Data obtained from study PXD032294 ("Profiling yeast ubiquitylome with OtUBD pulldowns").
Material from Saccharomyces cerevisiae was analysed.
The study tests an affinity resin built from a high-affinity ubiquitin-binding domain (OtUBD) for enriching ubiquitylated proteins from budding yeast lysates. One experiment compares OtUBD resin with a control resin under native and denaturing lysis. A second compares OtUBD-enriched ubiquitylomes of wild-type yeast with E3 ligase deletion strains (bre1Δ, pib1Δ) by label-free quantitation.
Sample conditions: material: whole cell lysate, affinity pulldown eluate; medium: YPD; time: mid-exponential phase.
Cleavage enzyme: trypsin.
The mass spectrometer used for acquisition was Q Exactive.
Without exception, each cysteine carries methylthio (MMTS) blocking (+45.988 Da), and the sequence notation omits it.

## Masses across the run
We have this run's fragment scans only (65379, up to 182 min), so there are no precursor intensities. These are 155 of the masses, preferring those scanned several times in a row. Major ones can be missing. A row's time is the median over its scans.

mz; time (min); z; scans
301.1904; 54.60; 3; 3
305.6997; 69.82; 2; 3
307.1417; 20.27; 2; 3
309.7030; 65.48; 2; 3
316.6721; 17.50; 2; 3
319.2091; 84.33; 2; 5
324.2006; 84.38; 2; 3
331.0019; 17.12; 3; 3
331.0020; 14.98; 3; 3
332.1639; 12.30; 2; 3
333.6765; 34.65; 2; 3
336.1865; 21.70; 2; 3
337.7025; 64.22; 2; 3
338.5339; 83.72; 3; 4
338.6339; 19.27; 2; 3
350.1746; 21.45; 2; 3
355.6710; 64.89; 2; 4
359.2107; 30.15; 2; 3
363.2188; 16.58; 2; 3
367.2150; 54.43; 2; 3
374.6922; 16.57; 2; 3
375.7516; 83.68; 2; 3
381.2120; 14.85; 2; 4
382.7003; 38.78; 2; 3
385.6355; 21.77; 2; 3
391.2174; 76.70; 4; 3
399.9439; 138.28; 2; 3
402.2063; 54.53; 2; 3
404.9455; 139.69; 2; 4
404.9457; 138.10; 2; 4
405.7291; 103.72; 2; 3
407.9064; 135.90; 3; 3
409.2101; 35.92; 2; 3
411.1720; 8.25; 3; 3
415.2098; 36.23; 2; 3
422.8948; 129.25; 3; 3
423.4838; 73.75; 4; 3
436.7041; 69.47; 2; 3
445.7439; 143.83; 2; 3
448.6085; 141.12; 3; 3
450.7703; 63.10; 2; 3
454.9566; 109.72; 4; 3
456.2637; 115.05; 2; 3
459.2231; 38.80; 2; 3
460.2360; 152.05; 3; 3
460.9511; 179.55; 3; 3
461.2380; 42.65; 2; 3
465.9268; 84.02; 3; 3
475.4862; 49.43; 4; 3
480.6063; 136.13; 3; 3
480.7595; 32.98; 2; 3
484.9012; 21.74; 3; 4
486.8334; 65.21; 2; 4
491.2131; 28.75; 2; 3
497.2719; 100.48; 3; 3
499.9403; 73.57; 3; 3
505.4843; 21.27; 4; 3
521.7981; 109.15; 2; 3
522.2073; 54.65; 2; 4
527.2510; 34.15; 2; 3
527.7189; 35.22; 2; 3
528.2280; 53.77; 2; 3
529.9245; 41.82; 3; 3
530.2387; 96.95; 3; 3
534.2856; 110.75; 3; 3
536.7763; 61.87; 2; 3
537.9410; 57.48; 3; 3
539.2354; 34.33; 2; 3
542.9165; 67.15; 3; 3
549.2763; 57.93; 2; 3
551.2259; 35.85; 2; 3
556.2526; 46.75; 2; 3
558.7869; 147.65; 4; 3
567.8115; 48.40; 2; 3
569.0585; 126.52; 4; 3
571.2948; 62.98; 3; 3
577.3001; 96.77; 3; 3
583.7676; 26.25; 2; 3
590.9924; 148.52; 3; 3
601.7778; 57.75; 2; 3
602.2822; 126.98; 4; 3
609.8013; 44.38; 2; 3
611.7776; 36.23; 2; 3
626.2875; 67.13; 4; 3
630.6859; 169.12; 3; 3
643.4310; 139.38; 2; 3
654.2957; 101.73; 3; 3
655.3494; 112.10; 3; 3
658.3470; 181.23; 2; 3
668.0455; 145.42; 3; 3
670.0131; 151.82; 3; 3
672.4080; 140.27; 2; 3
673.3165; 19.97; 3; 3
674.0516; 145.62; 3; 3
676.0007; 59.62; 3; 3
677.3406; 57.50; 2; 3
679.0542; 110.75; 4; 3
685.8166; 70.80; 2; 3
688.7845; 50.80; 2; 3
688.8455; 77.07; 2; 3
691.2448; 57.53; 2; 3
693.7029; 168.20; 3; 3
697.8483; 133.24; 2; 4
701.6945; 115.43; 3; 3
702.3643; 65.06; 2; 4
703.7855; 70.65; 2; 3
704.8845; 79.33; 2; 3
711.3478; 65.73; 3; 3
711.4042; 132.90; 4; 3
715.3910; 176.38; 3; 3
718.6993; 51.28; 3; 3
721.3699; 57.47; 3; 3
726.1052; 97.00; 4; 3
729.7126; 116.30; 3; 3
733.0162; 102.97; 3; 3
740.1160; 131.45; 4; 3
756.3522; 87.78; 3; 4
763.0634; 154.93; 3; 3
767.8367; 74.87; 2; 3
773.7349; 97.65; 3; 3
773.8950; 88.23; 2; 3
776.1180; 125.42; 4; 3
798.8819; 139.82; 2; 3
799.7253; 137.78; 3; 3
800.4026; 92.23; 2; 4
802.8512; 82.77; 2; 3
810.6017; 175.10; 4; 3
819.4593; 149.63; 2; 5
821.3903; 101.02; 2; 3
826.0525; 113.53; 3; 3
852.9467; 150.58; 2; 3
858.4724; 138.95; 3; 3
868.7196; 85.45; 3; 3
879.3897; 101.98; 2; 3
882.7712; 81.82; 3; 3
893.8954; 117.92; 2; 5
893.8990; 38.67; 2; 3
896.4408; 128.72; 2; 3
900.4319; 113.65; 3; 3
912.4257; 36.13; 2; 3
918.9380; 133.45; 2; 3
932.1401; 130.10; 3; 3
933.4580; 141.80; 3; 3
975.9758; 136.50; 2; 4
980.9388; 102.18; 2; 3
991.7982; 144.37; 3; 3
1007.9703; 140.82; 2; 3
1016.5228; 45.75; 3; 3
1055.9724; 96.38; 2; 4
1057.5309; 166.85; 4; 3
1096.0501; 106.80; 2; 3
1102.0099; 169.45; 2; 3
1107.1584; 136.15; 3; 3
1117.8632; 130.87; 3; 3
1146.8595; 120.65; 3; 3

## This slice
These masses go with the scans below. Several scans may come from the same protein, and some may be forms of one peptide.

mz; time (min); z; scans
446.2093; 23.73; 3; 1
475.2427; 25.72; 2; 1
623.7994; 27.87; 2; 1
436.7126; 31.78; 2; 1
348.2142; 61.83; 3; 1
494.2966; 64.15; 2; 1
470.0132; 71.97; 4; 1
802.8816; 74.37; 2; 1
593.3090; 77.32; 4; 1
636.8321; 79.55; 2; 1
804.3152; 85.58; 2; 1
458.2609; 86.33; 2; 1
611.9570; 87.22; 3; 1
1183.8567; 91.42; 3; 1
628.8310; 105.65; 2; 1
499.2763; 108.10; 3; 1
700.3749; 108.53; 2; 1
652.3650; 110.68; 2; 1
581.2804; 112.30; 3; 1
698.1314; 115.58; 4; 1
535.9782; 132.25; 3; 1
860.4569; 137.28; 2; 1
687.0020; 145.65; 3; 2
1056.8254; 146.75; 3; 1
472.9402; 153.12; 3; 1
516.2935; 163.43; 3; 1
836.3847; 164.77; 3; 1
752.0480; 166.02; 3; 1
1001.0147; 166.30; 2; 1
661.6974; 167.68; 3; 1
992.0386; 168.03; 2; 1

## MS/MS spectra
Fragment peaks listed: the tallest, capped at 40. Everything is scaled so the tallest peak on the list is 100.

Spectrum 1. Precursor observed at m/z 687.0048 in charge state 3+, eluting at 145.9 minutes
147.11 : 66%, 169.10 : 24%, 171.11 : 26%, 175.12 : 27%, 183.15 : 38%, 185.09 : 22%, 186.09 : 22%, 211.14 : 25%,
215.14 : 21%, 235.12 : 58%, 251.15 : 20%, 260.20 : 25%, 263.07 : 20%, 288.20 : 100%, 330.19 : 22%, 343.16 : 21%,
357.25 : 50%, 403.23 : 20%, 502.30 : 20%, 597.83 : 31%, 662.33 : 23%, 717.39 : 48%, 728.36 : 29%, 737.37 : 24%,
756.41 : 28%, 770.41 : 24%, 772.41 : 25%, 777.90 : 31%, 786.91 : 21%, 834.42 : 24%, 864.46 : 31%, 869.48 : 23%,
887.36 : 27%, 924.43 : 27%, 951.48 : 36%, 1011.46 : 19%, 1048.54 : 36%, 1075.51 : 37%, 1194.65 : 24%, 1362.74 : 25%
Peptide candidates:
#1 KLISCAFDSPSFNTVDLR [firm, 99%]
Fragment ions:
mz,ion
175.12,y_1
288.20,y_2
403.23,y_3
502.30,y_4
662.33,b_6
717.39,y_6
864.46,y_7
924.43,b_8
1011.46,b_9
1048.54,y_9

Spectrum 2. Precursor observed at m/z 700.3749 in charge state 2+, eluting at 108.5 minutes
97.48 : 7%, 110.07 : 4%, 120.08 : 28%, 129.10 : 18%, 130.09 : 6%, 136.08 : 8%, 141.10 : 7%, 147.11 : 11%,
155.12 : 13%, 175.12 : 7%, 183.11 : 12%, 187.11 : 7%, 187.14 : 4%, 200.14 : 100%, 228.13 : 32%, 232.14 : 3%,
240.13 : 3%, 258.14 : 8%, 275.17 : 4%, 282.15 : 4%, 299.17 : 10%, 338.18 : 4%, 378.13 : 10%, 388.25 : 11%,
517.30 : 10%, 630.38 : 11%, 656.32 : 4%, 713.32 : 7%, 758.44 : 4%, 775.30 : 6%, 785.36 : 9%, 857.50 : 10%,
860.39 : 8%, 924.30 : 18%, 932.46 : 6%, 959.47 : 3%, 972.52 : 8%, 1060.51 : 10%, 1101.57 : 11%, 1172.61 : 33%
Peptide candidates:
#1 NIAEDVQLEIQK [firm, 99%]
Fragment ions:
mz,ion
129.10,y_1-H2O
130.09,y_1-NH3
147.11,y_1
200.14,a_2
228.13,b_2
258.14,y_2-NH3
275.17,y_2
282.15,b_3-NH3
299.17,b_3
388.25,y_3
517.30,y_4
630.38,y_5
758.44,y_6
857.50,y_7
972.52,y_8
1101.57,y_9
1172.61,y_10

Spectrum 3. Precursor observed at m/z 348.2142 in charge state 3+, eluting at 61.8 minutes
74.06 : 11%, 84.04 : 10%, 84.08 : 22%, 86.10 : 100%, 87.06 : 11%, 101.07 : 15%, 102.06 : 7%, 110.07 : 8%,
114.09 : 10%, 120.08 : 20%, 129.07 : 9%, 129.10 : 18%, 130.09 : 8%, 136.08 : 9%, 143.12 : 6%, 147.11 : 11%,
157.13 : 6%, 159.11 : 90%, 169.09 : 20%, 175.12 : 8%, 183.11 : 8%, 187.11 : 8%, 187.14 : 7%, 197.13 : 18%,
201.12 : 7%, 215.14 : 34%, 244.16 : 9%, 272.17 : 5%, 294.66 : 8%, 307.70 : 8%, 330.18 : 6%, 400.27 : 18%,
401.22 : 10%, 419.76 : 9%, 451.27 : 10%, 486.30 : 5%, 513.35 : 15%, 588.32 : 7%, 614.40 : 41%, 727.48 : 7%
Peptide candidates:
#1 SVELTIRPK [firm, 99%]
Fragment ions:
mz,ion
74.06,y_1^2+
84.04,imm E-H2O
84.08,imm K-NH3
86.10,imm L/I
102.06,imm E
129.10,y_1-H2O
130.09,y_1-NH3
147.11,y_1
159.11,a_2
187.11,b_2
187.14,LT-CO internal
197.13,LT-H2O internal
215.14,LT internal
244.16,y_2
307.70,y_5^2+
400.27,y_3
419.76,y_7-H2O^2+
513.35,y_4
614.40,y_5
727.48,y_6

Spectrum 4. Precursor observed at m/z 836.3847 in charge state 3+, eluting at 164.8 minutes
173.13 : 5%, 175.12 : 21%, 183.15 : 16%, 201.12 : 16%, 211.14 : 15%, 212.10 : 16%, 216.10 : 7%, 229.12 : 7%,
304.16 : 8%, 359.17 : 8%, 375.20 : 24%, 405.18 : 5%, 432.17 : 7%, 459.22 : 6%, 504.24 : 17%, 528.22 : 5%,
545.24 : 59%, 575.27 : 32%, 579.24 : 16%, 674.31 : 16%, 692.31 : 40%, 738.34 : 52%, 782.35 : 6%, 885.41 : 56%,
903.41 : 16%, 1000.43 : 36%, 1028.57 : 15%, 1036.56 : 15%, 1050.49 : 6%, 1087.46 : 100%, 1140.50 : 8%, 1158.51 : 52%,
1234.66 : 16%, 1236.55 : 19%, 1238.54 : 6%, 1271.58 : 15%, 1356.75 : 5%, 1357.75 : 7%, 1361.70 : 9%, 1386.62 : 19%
Peptide candidates:
#1 ISSQEFPNFADLASDFYAEAER [firm, 99%]
Fragment ions:
mz,ion
173.13,a_2
175.12,y_1
201.12,b_2
212.10,PN internal
216.10,SQ internal
229.12,DL internal
304.16,y_2
359.17,FPN internal
375.20,y_3
405.18,QEF internal
432.17,SSQE internal
504.24,y_4
575.27,y_5
674.31,b_6-H2O
692.31,b_6
738.34,y_6
885.41,y_7
903.41,b_8
1000.43,y_8
1050.49,b_9
1087.46,y_9
1140.50,y_10-H2O
1158.51,y_10
1236.55,b_11
1271.58,y_11
1386.62,y_12

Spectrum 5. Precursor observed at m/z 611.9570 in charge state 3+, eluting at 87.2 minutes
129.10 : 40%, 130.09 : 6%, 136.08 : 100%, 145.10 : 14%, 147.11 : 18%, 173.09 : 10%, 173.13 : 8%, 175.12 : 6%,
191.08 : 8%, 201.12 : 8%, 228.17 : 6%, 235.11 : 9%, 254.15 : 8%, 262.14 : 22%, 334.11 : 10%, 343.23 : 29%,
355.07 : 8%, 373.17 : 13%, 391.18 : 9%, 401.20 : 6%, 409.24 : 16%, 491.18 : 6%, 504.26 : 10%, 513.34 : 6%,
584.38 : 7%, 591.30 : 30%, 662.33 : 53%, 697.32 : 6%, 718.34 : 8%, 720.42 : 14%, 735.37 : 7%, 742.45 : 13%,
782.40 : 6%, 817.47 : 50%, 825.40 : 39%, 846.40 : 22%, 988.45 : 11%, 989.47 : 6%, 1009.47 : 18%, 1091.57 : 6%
Peptide candidates:
#1 VKLDM[+15.9949]DQYYASLEDK [firm, 99%]
Fragment ions:
mz,ion
129.10,y_1-H2O
130.09,y_1-NH3
136.08,imm Y
147.11,y_1
173.13,SL-CO internal
201.12,SL internal
228.17,b_2
235.11,YA internal
262.14,y_2
373.17,y_3-H2O
391.18,y_3
401.20,ASLE internal
491.18,LDM[+15.9949]D internal
504.26,y_4
591.30,y_5
662.33,y_6
718.34,b_6
782.40,b_7-CH4SO
825.40,y_7
846.40,b_7
988.45,y_8
1009.47,b_8

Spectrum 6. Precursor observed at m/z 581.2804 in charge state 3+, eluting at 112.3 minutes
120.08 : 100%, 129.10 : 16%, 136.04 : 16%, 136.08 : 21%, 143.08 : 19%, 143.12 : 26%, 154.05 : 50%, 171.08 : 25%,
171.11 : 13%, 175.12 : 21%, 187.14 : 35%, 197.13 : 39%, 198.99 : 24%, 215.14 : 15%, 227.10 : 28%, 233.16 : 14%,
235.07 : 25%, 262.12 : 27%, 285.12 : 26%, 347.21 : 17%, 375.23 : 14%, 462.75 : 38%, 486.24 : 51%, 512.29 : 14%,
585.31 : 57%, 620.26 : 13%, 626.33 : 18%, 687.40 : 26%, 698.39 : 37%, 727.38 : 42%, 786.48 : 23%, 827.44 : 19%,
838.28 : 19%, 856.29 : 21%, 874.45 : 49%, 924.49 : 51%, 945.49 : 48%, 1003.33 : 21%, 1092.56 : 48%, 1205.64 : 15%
Peptide candidates:
#1 SM[+15.9949]NSTLFAFTNHSLR [firm, 99%]
Fragment ions:
mz,ion
120.08,imm F
171.08,b_2-CH4SO
175.12,y_1
235.07,b_2
285.12,b_3-CH4SO
375.23,y_3
512.29,y_4
626.33,y_5
727.38,y_6
874.45,y_7
945.49,y_8
1092.56,y_9
1205.64,y_10

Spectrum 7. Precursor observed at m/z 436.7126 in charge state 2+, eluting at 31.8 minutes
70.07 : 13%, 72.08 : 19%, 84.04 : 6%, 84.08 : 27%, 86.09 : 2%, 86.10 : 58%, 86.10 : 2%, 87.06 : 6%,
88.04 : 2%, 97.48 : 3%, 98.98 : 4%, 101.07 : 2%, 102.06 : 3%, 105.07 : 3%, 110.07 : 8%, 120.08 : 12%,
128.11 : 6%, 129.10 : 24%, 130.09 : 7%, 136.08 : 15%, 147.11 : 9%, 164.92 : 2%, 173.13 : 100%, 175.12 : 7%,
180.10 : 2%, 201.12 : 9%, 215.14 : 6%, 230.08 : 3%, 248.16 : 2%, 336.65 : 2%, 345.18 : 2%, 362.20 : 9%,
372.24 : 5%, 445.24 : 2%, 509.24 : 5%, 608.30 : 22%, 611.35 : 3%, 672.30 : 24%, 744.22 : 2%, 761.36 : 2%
Peptide candidates:
#1 SIYM[+15.9949]NTK [firm, 99%]
Fragment ions:
mz,ion
84.08,imm K-NH3
86.10,imm L/I
87.06,imm N
129.10,y_1-H2O
130.09,y_1-NH3
136.08,imm Y
147.11,y_1
173.13,a_2
201.12,b_2
248.16,y_2
336.65,y_5^2+
345.18,y_3-NH3
362.20,y_3
509.24,y_4
608.30,y_5-CH4SO
672.30,y_5

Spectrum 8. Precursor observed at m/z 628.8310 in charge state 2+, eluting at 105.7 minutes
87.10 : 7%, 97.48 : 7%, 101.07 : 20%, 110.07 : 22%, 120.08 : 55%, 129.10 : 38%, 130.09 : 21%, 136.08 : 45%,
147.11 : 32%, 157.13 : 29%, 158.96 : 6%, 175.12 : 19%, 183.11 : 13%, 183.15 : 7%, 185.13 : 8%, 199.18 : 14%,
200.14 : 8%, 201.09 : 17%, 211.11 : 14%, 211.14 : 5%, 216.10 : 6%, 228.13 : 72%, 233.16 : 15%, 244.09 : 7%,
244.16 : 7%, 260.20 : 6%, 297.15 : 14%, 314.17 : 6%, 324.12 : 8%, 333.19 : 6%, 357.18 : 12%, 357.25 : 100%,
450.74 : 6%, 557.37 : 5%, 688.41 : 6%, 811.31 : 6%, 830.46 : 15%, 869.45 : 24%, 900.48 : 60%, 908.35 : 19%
Peptide candidates:
#1 LNEPDMSIPLK [firm, 99%]
Fragment ions:
mz,ion
129.10,y_1-H2O
130.09,y_1-NH3
147.11,y_1
183.15,IP-CO internal
200.14,a_2
211.11,b_2-NH3
211.14,IP internal
216.10,NE-CO internal
228.13,b_2
244.09,NE internal
260.20,y_2
357.18,b_3
357.25,y_3
450.74,y_8^2+
557.37,y_5
688.41,y_6
900.48,y_8

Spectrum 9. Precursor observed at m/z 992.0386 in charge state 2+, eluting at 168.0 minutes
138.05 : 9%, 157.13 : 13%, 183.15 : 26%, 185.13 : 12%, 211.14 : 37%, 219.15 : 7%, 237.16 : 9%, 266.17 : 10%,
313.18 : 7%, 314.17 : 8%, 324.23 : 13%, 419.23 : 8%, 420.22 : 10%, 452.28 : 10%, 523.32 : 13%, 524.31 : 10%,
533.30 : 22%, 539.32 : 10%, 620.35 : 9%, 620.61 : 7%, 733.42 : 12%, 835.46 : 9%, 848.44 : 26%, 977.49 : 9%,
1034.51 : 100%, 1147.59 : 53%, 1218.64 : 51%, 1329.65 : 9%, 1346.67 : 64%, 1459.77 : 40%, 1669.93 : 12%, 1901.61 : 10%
Peptide candidates:
#1 ALEPIIQAIGESLDIASSR [firm, 99%]
Fragment ions:
mz,ion
157.13,a_2
183.15,PI-CO internal
185.13,b_2
211.14,PI internal
313.18,IQA internal
314.17,b_3
324.23,PII internal
420.22,y_4
452.28,PIIQ internal
523.32,PIIQA internal
524.31,b_5
533.30,y_5
835.46,y_16^2+
848.44,y_8
977.49,y_9
1034.51,y_10
1147.59,y_11
1218.64,y_12
1329.65,y_13-NH3
1346.67,y_13
1459.77,y_14
1669.93,y_16

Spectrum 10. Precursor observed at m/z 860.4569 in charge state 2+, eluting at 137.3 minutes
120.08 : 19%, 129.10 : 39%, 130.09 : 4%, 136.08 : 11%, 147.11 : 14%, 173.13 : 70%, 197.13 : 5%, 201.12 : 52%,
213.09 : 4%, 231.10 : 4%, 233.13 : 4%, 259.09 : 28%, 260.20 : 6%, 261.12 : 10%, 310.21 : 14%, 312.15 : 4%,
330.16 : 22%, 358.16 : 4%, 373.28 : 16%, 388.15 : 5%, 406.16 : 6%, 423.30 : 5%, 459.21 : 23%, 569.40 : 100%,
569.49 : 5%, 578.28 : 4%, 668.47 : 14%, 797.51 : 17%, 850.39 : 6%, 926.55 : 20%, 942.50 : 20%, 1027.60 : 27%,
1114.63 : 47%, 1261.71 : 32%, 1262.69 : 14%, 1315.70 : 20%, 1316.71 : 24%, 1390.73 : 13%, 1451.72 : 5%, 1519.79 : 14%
Peptide candidates:
#1 TVEEFSTEEVPVLLK [firm, 99%]
Fragment ions:
mz,ion
120.08,imm F
129.10,y_1-H2O
130.09,y_1-NH3
147.11,y_1
173.13,a_2
197.13,VP internal
201.12,b_2
213.09,TE-H2O internal
231.10,TE internal
259.09,EE internal
260.20,y_2
310.21,PVL internal
312.15,b_3-H2O
330.16,b_3
358.16,VEE internal
373.28,y_3
388.15,EEF-H2O internal
406.16,EEF internal
423.30,PVLL internal
459.21,b_4
569.40,y_5
668.47,y_6
797.51,y_7
926.55,y_8
1027.60,y_9
1114.63,y_10
1261.71,y_11
1390.73,y_12
1519.79,y_13

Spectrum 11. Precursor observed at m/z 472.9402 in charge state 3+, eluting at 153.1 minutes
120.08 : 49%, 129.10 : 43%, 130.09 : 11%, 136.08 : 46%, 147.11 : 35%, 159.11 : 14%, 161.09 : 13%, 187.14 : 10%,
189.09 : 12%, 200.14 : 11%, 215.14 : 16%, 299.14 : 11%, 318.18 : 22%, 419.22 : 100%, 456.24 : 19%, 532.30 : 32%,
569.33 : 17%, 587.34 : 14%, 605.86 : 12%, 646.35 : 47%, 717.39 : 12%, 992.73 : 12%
Peptide candidates:
#1 TSLITALANITGNK [firm, 99%]
Fragment ions:
mz,ion
129.10,y_1-H2O
130.09,y_1-NH3
147.11,y_1
161.09,a_2
187.14,IT-CO internal
189.09,b_2
215.14,IT internal
318.18,y_3
419.22,y_4
532.30,y_5
569.33,b_6-H2O
587.34,b_6
605.86,y_12-H2O^2+
646.35,y_6
717.39,y_7

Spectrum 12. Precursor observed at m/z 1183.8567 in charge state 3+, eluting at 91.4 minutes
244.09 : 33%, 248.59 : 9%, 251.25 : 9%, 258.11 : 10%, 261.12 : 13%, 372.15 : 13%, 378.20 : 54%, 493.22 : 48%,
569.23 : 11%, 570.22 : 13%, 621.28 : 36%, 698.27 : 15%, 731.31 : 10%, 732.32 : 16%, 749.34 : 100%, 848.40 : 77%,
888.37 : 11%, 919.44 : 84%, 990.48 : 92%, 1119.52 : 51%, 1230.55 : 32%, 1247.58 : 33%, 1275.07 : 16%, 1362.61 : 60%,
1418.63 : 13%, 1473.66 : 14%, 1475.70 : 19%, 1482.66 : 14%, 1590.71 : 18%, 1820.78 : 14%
Peptide candidates:
#1 GGEQNTEGLDGVEEKADTEDIDQEAAVQQDSGSK [good, 90%]
Fragment ions:
mz,ion
244.09,b_3
258.11,EQ internal
372.15,b_4
378.20,y_4
493.22,y_5
569.23,b_6-H2O
570.22,b_6-NH3
621.28,y_6
698.27,b_7-H2O
732.32,y_7-NH3
749.34,y_7
848.40,y_8
919.44,y_9
990.48,y_10
1119.52,y_11
1230.55,y_12-NH3
1247.58,y_12
1275.07,y_24^2+
1362.61,y_13
1473.66,y_28-NH3^2+
1475.70,y_14
1590.71,y_15
1820.78,y_17

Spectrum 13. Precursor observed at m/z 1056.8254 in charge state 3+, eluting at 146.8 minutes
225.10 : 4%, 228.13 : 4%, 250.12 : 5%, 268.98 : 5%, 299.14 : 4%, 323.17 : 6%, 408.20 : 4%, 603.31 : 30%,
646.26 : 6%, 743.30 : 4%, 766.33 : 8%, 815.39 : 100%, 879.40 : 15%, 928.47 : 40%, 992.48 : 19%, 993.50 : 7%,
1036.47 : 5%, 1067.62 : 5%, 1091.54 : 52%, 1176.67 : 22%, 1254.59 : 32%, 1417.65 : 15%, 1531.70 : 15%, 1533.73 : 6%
Peptide candidates:
#1 TKDEEYLISDDTNLNYYYLPDAELDR [good, 90%]
Fragment ions:
mz,ion
228.13,NL internal
408.20,y_7^2+
603.31,y_5
766.33,b_6
815.39,y_7
879.40,b_7
928.47,y_8
992.48,b_8
1036.47,y_17-H2O^2+
1091.54,y_9
1254.59,y_10
1417.65,y_11
1531.70,y_12

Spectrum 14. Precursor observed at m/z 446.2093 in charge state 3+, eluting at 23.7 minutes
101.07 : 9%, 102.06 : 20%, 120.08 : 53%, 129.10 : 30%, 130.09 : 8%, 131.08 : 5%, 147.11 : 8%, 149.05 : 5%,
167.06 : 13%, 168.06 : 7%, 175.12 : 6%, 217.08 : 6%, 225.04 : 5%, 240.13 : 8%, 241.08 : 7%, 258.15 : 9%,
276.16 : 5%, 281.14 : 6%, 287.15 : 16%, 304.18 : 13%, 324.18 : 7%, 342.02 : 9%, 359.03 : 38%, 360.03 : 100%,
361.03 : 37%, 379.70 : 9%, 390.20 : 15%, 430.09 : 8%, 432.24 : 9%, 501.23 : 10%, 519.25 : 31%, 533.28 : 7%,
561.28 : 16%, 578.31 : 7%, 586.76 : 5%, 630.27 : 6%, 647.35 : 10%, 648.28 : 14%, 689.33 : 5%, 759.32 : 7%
Peptide candidates:
#1 FRQEQEENEK [firm, 99%]
Fragment ions:
mz,ion
101.07,imm Q
102.06,imm E
120.08,imm F
129.10,y_1-H2O
130.09,y_1-NH3
147.11,y_1
258.15,y_2-H2O
276.16,y_2
281.14,b_4^2+
287.15,b_2-NH3
304.18,b_2
432.24,b_3
501.23,y_4-H2O
533.28,a_4
561.28,b_4
630.27,y_5-H2O
689.33,b_5
759.32,y_6-NH3

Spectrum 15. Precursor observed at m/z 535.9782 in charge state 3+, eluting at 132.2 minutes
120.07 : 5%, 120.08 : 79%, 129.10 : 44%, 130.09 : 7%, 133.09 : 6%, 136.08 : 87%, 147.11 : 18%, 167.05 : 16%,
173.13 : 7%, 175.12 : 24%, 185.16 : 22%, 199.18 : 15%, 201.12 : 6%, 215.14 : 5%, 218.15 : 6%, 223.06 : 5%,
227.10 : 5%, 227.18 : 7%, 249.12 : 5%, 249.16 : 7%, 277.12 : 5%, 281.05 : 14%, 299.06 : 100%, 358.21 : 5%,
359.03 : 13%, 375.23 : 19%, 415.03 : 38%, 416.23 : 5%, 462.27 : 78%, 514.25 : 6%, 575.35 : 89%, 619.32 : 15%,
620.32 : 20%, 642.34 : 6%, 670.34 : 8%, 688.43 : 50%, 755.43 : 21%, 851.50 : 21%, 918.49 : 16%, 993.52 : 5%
Peptide candidates:
#1 IKSPESLYLLSSLR [firm, 98%]
Fragment ions:
mz,ion
136.08,imm Y
173.13,SL-CO internal
175.12,y_1
199.18,LL-CO internal
201.12,SL internal
227.10,PE internal
227.18,LL internal
358.21,y_3-NH3
375.23,y_3
462.27,y_4
575.35,y_5
642.34,b_6
688.43,y_6
755.43,b_7
851.50,y_7
918.49,b_8

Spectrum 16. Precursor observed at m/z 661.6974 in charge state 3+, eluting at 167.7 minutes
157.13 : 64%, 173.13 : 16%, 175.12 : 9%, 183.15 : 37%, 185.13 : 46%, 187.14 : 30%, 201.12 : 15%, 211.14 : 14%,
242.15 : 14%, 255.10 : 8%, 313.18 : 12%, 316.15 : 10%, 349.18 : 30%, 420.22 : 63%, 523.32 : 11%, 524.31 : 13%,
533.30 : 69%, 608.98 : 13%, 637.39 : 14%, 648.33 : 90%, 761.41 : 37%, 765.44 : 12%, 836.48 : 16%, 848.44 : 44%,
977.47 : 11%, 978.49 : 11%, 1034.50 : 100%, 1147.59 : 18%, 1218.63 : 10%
Same neutral mass as scan 9, at another charge and at about the same time. The peaks in common include that scan's b_5, y_4, y_5, y_8, y_9, y_10, y_11 and y_12.
Peptide candidates:
#1 ALEPIIQAIGESLDIASSR [firm, 99%]
Fragment ions:
mz,ion
157.13,a_2
173.13,SL-CO internal
175.12,y_1
183.15,PI-CO internal
185.13,b_2
201.12,SL internal
211.14,PI internal
242.15,IQ internal
313.18,IQA internal
316.15,SLD internal
349.18,y_3
420.22,y_4
523.32,PIIQA internal
524.31,b_5
533.30,y_5
637.39,b_6
648.33,y_6
761.41,y_7
765.44,b_7
836.48,b_8
848.44,y_8
977.47,y_9
1034.50,y_10
1147.59,y_11
1218.63,y_12

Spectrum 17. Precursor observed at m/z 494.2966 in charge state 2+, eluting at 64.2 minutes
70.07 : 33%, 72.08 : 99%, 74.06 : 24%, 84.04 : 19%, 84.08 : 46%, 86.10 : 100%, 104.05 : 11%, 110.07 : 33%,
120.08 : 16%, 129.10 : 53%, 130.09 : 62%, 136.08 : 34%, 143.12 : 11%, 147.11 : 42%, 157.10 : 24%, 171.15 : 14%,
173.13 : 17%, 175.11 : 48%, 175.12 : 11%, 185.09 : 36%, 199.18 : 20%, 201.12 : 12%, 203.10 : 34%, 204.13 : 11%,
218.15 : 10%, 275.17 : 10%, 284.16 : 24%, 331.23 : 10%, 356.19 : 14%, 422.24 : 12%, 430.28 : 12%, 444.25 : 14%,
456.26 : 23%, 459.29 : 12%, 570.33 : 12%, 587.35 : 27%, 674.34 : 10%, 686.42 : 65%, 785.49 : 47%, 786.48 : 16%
Peptide candidates:
#1 TTVVQQLAK [firm, 99%]
Fragment ions:
mz,ion
72.08,imm V
74.06,a_1
84.04,imm Q-NH3
84.08,imm K-NH3
86.10,imm L/I
129.10,y_1-H2O
130.09,y_1-NH3
147.11,y_1
175.11,a_2
185.09,b_2-H2O
201.12,y_2-NH3
203.10,b_2
218.15,y_2
284.16,b_3-H2O
331.23,y_3
356.19,VQQ internal
459.29,y_4
570.33,y_5-NH3
587.35,y_5
686.42,y_6
785.49,y_7

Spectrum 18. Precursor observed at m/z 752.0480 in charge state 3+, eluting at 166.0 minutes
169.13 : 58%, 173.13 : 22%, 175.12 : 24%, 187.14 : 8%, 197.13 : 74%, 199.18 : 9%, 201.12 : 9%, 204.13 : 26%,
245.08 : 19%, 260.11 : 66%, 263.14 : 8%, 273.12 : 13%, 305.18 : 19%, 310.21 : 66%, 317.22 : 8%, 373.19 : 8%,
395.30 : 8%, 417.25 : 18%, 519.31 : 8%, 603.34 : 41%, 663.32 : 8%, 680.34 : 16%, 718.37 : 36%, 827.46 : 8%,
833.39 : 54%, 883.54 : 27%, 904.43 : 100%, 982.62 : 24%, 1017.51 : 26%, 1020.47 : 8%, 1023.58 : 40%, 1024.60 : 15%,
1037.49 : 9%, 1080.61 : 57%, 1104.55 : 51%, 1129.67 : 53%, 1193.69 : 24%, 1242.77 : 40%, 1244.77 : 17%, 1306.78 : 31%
Peptide candidates:
#1 TGNFFLLDEISLADDSVLER [firm, 99%]
Fragment ions:
mz,ion
175.12,y_1
273.12,b_3
417.25,y_3
603.34,y_5
663.32,b_6-NH3
680.34,b_6
718.37,y_6
833.39,y_7
904.43,y_8
1017.51,y_9
1020.47,b_9-NH3
1037.49,b_9
1104.55,y_10

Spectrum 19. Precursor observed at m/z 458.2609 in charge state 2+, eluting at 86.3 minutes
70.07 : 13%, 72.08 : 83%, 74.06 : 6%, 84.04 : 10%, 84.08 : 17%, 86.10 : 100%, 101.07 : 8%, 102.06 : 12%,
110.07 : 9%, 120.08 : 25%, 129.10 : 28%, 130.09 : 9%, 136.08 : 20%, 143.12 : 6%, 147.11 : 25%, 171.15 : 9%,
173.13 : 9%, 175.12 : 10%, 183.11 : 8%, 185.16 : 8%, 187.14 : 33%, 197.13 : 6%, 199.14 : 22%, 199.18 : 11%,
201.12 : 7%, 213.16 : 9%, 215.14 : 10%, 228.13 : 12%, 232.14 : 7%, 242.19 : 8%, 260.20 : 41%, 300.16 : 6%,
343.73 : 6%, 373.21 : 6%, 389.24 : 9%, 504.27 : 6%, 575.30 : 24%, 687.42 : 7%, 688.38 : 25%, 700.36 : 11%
Peptide candidates:
#1 AGVLADLEK [firm, 98%]
Fragment ions:
mz,ion
72.08,imm V
84.04,imm E-H2O
84.08,imm K-NH3
86.10,imm L/I
101.07,a_2
102.06,imm E
129.10,y_1-H2O
130.09,y_1-NH3
147.11,y_1
185.16,VL-CO internal
213.16,VL internal
228.13,b_3
300.16,LAD internal
389.24,y_3
504.27,y_4
575.30,y_5
688.38,y_6

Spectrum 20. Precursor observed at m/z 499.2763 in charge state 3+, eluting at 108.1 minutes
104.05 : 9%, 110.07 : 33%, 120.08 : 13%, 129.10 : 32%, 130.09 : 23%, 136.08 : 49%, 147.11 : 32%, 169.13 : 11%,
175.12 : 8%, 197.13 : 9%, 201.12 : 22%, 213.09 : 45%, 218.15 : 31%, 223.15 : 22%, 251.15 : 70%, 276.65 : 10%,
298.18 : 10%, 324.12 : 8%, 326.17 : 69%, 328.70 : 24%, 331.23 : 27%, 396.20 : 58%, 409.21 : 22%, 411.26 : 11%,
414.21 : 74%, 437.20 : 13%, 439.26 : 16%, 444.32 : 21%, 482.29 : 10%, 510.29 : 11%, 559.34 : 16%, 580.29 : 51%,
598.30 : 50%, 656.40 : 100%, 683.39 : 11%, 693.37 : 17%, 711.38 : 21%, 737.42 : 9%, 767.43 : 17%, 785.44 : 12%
Peptide candidates:
#1 HLYPSIEPDIIAK [firm, 99%]
Fragment ions:
mz,ion
110.07,imm H
129.10,y_1-H2O
130.09,y_1-NH3
136.08,imm Y
147.11,y_1
201.12,y_2-NH3
213.09,PD internal
218.15,y_2
223.15,a_2
251.15,b_2
298.18,PSI internal
326.17,PDI internal
328.70,y_6^2+
331.23,y_3
396.20,b_3-H2O
414.21,b_3
439.26,PDII internal
444.32,y_4
510.29,PDIIA internal
559.34,y_5
580.29,b_5-H2O
598.30,b_5
656.40,y_6
693.37,b_6-H2O
711.38,b_6
767.43,y_7-H2O
785.44,y_7

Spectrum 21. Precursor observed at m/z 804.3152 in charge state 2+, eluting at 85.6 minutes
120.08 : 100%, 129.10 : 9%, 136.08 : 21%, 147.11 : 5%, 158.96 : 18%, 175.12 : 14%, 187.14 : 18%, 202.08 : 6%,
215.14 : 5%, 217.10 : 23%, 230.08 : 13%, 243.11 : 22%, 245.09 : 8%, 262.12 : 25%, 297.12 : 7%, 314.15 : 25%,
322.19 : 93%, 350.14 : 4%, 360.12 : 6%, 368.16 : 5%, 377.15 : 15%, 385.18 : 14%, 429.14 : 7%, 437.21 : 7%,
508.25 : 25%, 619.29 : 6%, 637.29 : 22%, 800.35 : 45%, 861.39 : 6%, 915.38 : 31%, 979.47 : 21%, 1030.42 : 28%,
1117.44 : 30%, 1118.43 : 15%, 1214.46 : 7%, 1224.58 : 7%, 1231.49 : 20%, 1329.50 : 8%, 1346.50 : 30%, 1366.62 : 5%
Peptide candidates:
#1 FNDNSDDYEADFR [firm, 99%]
Fragment ions:
mz,ion
120.08,imm F
136.08,imm Y
175.12,y_1
202.08,NS internal
230.08,ND internal
245.09,b_2-NH3
262.12,b_2
322.19,y_2
360.12,b_3-NH3
377.15,b_3
437.21,y_3
508.25,y_4
619.29,y_5-H2O
637.29,y_5
800.35,y_6
915.38,y_7
1030.42,y_8
1117.44,y_9
1214.46,y_10-NH3
1231.49,y_10
1329.50,y_11-NH3
1346.50,y_11

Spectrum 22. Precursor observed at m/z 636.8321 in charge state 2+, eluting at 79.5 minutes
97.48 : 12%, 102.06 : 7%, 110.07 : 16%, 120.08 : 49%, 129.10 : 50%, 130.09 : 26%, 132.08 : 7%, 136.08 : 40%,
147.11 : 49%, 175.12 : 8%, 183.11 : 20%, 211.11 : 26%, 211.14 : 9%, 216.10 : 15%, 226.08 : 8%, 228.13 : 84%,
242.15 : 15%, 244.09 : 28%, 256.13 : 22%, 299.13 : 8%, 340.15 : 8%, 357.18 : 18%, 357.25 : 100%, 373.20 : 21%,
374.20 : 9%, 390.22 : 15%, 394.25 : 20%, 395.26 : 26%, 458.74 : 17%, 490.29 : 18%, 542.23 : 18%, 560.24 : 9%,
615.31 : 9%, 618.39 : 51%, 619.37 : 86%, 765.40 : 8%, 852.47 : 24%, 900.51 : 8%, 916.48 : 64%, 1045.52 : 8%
Compared with scan 8, this peptide measures about 16.00 Da heavier. Shared peaks include scan 8's b_2, b_3, y_1 and y_3. Moved by the same mass, divided by the ion's charge: that scan's y_8 to 916.48, y_8^2+ to 458.74.
Peptide candidates:
#1 LNEPDM[+15.9949]SIPLK [good, 90%]
Fragment ions:
mz,ion
102.06,imm E
129.10,y_1-H2O
130.09,y_1-NH3
147.11,y_1
211.11,b_2-NH3
228.13,b_2
340.15,b_3-NH3
357.18,b_3
357.25,y_3
458.74,y_8^2+
560.24,PDM[+15.9949]SI internal
916.48,y_8
1045.52,y_9

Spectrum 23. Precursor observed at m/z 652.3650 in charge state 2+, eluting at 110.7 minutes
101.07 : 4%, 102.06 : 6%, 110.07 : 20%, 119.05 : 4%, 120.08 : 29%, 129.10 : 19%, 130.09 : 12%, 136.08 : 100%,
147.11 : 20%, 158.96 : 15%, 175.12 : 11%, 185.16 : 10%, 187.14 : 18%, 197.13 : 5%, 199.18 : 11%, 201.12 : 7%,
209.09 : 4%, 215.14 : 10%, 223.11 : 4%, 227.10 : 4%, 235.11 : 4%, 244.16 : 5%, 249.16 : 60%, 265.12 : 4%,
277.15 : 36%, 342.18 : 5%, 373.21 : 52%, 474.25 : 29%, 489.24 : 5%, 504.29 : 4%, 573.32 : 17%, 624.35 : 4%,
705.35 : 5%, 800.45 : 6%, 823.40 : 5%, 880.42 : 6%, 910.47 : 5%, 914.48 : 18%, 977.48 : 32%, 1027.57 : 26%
Peptide candidates:
#1 YLLNNIVTPEK [firm, 99%]
Fragment ions:
mz,ion
102.06,imm E
129.10,y_1-H2O
130.09,y_1-NH3
136.08,imm Y
147.11,y_1
201.12,VT internal
209.09,PE-H2O internal
227.10,PE internal
249.16,a_2
277.15,b_2
342.18,LNN internal
373.21,y_3
474.25,y_4
504.29,b_4
573.32,y_5
800.45,y_7
914.48,y_8
1027.57,y_9

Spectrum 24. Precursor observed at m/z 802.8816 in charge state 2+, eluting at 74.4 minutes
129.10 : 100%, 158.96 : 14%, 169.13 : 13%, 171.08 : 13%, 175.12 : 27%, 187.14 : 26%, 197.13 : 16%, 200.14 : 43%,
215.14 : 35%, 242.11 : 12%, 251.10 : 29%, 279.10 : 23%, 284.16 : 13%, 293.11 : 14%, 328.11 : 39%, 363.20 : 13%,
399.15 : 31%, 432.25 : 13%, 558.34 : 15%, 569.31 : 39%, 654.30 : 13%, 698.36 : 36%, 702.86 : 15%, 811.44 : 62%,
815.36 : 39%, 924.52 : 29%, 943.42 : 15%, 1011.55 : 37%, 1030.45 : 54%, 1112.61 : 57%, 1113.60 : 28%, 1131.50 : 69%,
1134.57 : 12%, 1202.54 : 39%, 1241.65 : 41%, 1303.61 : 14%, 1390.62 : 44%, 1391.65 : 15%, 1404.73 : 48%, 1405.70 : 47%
Peptide candidates:
#1 LTSTATSQFENYSR [firm, 99%]
Fragment ions:
mz,ion
175.12,y_1
187.14,a_2
197.13,b_2-H2O
215.14,b_2
284.16,b_3-H2O
815.36,y_6
943.42,y_7
1030.45,y_8
1131.50,y_9
1202.54,y_10
1390.62,y_12

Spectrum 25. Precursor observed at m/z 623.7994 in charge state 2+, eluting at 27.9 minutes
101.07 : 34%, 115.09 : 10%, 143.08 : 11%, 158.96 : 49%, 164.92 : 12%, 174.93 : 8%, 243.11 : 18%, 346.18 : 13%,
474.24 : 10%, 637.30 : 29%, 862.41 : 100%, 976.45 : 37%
Peptide candidates:
#1 AAQNPQYQGGGR [firm, 99%]
Fragment ions:
mz,ion
101.07,imm Q
115.09,a_2
143.08,b_2
243.11,QN internal
346.18,y_4
474.24,y_5
637.30,y_6
862.41,y_8
976.45,y_9

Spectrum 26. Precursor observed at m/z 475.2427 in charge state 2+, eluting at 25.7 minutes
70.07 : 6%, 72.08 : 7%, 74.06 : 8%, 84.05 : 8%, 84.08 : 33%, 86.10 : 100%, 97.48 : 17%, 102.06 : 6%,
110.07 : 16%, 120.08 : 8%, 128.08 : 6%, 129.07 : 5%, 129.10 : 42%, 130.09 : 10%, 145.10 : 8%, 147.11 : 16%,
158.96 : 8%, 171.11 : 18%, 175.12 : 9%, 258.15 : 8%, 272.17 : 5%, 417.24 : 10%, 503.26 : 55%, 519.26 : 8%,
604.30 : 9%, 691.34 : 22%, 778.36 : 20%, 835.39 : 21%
Peptide candidates:
#1 IGSSTPGSSR selected as M+1 [firm, 99%]
Fragment ions:
mz,ion
70.07,imm P
74.06,imm T
86.10,imm L/I
171.11,b_2
175.12,y_1
258.15,b_3
503.26,y_5
604.30,y_6
691.34,y_7
778.36,y_8
835.39,y_9

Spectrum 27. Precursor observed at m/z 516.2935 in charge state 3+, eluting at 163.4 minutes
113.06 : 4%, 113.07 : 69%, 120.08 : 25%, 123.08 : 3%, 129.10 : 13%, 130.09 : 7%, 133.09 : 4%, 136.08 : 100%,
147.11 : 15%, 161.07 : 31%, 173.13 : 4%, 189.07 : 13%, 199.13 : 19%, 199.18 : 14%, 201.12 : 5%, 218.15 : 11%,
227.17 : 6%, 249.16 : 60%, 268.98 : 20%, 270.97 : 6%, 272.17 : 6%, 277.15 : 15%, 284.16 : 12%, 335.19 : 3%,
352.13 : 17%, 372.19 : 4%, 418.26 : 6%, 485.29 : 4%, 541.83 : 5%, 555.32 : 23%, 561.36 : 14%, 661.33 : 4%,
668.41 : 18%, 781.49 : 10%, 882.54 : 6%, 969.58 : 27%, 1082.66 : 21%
Peptide candidates:
#1 GMYILSTILHSLAK [firm, 99%]
Fragment ions:
mz,ion
129.10,y_1-H2O
130.09,y_1-NH3
136.08,imm Y
147.11,y_1
161.07,a_2
189.07,b_2
199.18,IL-CO internal
201.12,y_2-NH3
218.15,y_2
227.17,IL internal
249.16,YI-CO internal
277.15,YI internal
352.13,b_3
418.26,y_4
485.29,y_9^2+
541.83,y_10^2+
555.32,y_5
668.41,y_6
781.49,y_7
882.54,y_8
969.58,y_9
1082.66,y_10

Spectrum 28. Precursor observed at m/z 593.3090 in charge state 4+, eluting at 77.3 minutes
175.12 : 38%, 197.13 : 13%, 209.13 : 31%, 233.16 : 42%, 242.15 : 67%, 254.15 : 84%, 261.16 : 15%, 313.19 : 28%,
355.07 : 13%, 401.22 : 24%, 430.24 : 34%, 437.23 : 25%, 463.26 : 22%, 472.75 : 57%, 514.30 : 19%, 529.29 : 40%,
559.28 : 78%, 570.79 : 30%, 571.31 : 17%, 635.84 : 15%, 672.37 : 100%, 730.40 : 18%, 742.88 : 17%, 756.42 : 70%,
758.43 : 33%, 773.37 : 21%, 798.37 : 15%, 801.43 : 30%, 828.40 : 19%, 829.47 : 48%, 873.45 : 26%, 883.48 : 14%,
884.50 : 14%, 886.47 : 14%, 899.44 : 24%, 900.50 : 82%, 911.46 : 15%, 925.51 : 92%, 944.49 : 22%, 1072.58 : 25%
Peptide candidates:
#1 KLSDNNTIVDGSNQKPHFSIR [good, 90%]
Fragment ions:
mz,ion
175.12,y_1
635.84,y_11^2+
742.88,y_13^2+
756.42,y_6
773.37,b_7
884.50,y_7
886.47,b_8

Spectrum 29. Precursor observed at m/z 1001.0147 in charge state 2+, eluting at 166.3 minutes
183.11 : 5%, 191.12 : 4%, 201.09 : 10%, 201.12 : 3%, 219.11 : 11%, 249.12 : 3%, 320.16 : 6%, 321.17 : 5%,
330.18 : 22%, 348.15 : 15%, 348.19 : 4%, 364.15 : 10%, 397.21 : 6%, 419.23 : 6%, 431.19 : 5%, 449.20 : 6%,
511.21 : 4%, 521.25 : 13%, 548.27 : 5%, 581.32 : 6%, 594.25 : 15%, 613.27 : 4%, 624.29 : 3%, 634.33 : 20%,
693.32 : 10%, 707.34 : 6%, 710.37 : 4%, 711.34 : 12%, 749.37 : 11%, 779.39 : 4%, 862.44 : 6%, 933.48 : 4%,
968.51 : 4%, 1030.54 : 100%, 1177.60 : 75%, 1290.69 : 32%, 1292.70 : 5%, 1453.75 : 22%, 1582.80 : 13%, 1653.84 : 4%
Peptide candidates:
#1 VTFAEYIFPALDLAESSK [firm, 99%]
Fragment ions:
mz,ion
183.11,b_2-H2O
191.12,FA-CO internal
201.09,AE internal
201.12,b_2
219.11,FA internal
249.12,TF internal
320.16,TFA internal
321.17,y_3
330.18,b_3-H2O
348.15,FAE internal
348.19,b_3
364.15,AEY internal
397.21,PALD internal
419.23,b_4
449.20,TFAE internal
521.25,y_5
548.27,b_5
581.32,PALDLA internal
634.33,y_6
693.32,b_6-H2O
711.34,b_6
749.37,y_7
862.44,y_8
933.48,y_9
1030.54,y_10
1177.60,y_11
1290.69,y_12
1453.75,y_13
1582.80,y_14
1653.84,y_15

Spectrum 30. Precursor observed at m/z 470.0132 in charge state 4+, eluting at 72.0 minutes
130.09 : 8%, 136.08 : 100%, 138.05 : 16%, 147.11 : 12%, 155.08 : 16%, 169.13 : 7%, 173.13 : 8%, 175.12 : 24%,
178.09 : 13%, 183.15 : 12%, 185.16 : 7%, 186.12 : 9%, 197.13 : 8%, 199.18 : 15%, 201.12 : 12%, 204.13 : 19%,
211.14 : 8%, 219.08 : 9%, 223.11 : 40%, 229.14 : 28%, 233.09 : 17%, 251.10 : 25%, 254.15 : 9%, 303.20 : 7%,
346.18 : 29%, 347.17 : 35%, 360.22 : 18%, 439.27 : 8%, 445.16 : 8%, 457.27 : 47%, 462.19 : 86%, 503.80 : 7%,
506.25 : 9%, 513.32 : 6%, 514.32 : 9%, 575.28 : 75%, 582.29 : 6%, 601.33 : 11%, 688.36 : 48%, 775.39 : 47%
Peptide candidates:
#1 AM[+15.9949]QVHKPILLEGSPGVGK [good, 90%]
Fragment ions:
mz,ion
130.09,y_1-NH3
147.11,y_1
155.08,b_2-CH4SO
186.12,y_2-H2O
204.13,y_2
219.08,b_2
229.14,y_5^2+
303.20,y_3
360.22,y_4
457.27,y_5
601.33,y_7

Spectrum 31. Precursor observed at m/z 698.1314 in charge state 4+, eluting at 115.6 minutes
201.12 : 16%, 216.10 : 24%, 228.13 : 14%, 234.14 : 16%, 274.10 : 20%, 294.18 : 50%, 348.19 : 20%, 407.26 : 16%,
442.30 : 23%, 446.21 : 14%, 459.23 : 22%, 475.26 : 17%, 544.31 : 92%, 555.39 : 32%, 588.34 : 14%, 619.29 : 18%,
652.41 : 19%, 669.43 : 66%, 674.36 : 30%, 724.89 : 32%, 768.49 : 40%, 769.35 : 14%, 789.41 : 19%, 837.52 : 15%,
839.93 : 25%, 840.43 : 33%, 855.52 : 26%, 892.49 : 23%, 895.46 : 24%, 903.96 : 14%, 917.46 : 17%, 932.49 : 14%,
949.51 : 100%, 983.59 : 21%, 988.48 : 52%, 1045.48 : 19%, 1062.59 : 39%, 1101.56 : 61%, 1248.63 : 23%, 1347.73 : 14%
Peptide candidates:
#1 KLTVINVSQQTETGDLLGGYKPVNSK [firm, 99%]
Fragment ions:
mz,ion
201.12,TV internal
216.10,SQ internal
228.13,IN internal
234.14,y_2
274.10,TGD internal
348.19,y_3
442.30,b_4
475.26,y_9^2+
544.31,y_5
555.39,b_5
588.34,y_11^2+
652.41,b_6-NH3
669.43,b_6
674.36,y_13^2+
724.89,y_14^2+
768.49,b_7
789.41,y_15^2+
837.52,b_8-H2O
839.93,y_16^2+
840.43,y_16^2+ isotope
855.52,b_8
892.49,y_8
895.46,y_17-NH3^2+
903.96,y_17^2+
932.49,y_9-NH3
949.51,y_9
983.59,b_9
1062.59,y_10
1347.73,y_13

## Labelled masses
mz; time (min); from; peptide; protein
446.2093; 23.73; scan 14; FRQEQEENEK; MDN1
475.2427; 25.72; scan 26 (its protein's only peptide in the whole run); IGSSTPGSSR selected as M+1; PMD1 (rests on one peptide)
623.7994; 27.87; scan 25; AAQNPQYQGGGR; MDN1
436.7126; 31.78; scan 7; SIYM[+15.9949]NTK; MDN1
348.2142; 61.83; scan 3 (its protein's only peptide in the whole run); SVELTIRPK; LOT5 (rests on one peptide)
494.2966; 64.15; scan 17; TTVVQQLAK; MDN1
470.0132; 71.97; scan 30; AM[+15.9949]QVHKPILLEGSPGVGK; MDN1
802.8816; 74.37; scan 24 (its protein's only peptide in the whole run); LTSTATSQFENYSR; PMD1 (rests on one peptide)
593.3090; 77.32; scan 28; KLSDNNTIVDGSNQKPHFSIR; MDN1
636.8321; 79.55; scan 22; LNEPDM[+15.9949]SIPLK; MDN1
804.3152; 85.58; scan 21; FNDNSDDYEADFR; MDN1
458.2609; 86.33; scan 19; AGVLADLEK; MYO1
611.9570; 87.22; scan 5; VKLDM[+15.9949]DQYYASLEDK; MDN1
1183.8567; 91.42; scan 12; GGEQNTEGLDGVEEKADTEDIDQEAAVQQDSGSK; MDN1
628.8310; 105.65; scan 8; LNEPDMSIPLK; MDN1
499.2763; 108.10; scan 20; HLYPSIEPDIIAK; MDN1
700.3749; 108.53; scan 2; NIAEDVQLEIQK; MDN1
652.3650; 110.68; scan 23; YLLNNIVTPEK; MDN1
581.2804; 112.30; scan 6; SM[+15.9949]NSTLFAFTNHSLR; MDN1
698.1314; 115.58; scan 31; KLTVINVSQQTETGDLLGGYKPVNSK; MDN1
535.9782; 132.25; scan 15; IKSPESLYLLSSLR; MDN1
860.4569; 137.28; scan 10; TVEEFSTEEVPVLLK; RAI1
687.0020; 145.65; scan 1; KLISCAFDSPSFNTVDLR; RAI1
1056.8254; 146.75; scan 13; TKDEEYLISDDTNLNYYYLPDAELDR; RAI1
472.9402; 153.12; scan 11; TSLITALANITGNK; MDN1
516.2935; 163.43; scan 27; GMYILSTILHSLAK; MDN1
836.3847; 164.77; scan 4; ISSQEFPNFADLASDFYAEAER; MDN1
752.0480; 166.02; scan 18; TGNFFLLDEISLADDSVLER; MDN1
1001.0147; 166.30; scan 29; VTFAEYIFPALDLAESSK; MDN1
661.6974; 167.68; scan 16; ALEPIIQAIGESLDIASSR; MDN1
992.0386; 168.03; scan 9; ALEPIIQAIGESLDIASSR; MDN1

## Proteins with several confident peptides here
- Scans 1, 10 and 13: 3 peptides of Decapping nuclease RAI1 (RAI1, P53063). These scans cover residues 30-55, 110-127 and 289-303 of its 387 residues.
- Scans 2, 4, 5, 6, 7, 8, 9, 11, 12, 14, 15, 16, 17, 18, 20, 21, 22, 23, 25, 27, 28, 29, 30 and 31: 22 peptides of Midasin (MDN1, Q12019). These scans cover residues 493-499, 565-583, 620-634, 660-668, 673-698, 942-962, 1319-1333, 1452-1463, 1485-1504, 1736-1767, 1857-1868, 1898-1910, 2139-2149, 2319-2329, 2457-2470, 2871-2888, 3152-3161, 3167-3179, 3615-3636, 4027-4040 and 4371-4404 of its 4910 residues.
- Scans 24 and 26: 2 peptides of Negative regulator of sporulation PMD1 (PMD1, P32634). These scans cover residues 541-554 and 1499-1508 of its 1753 residues.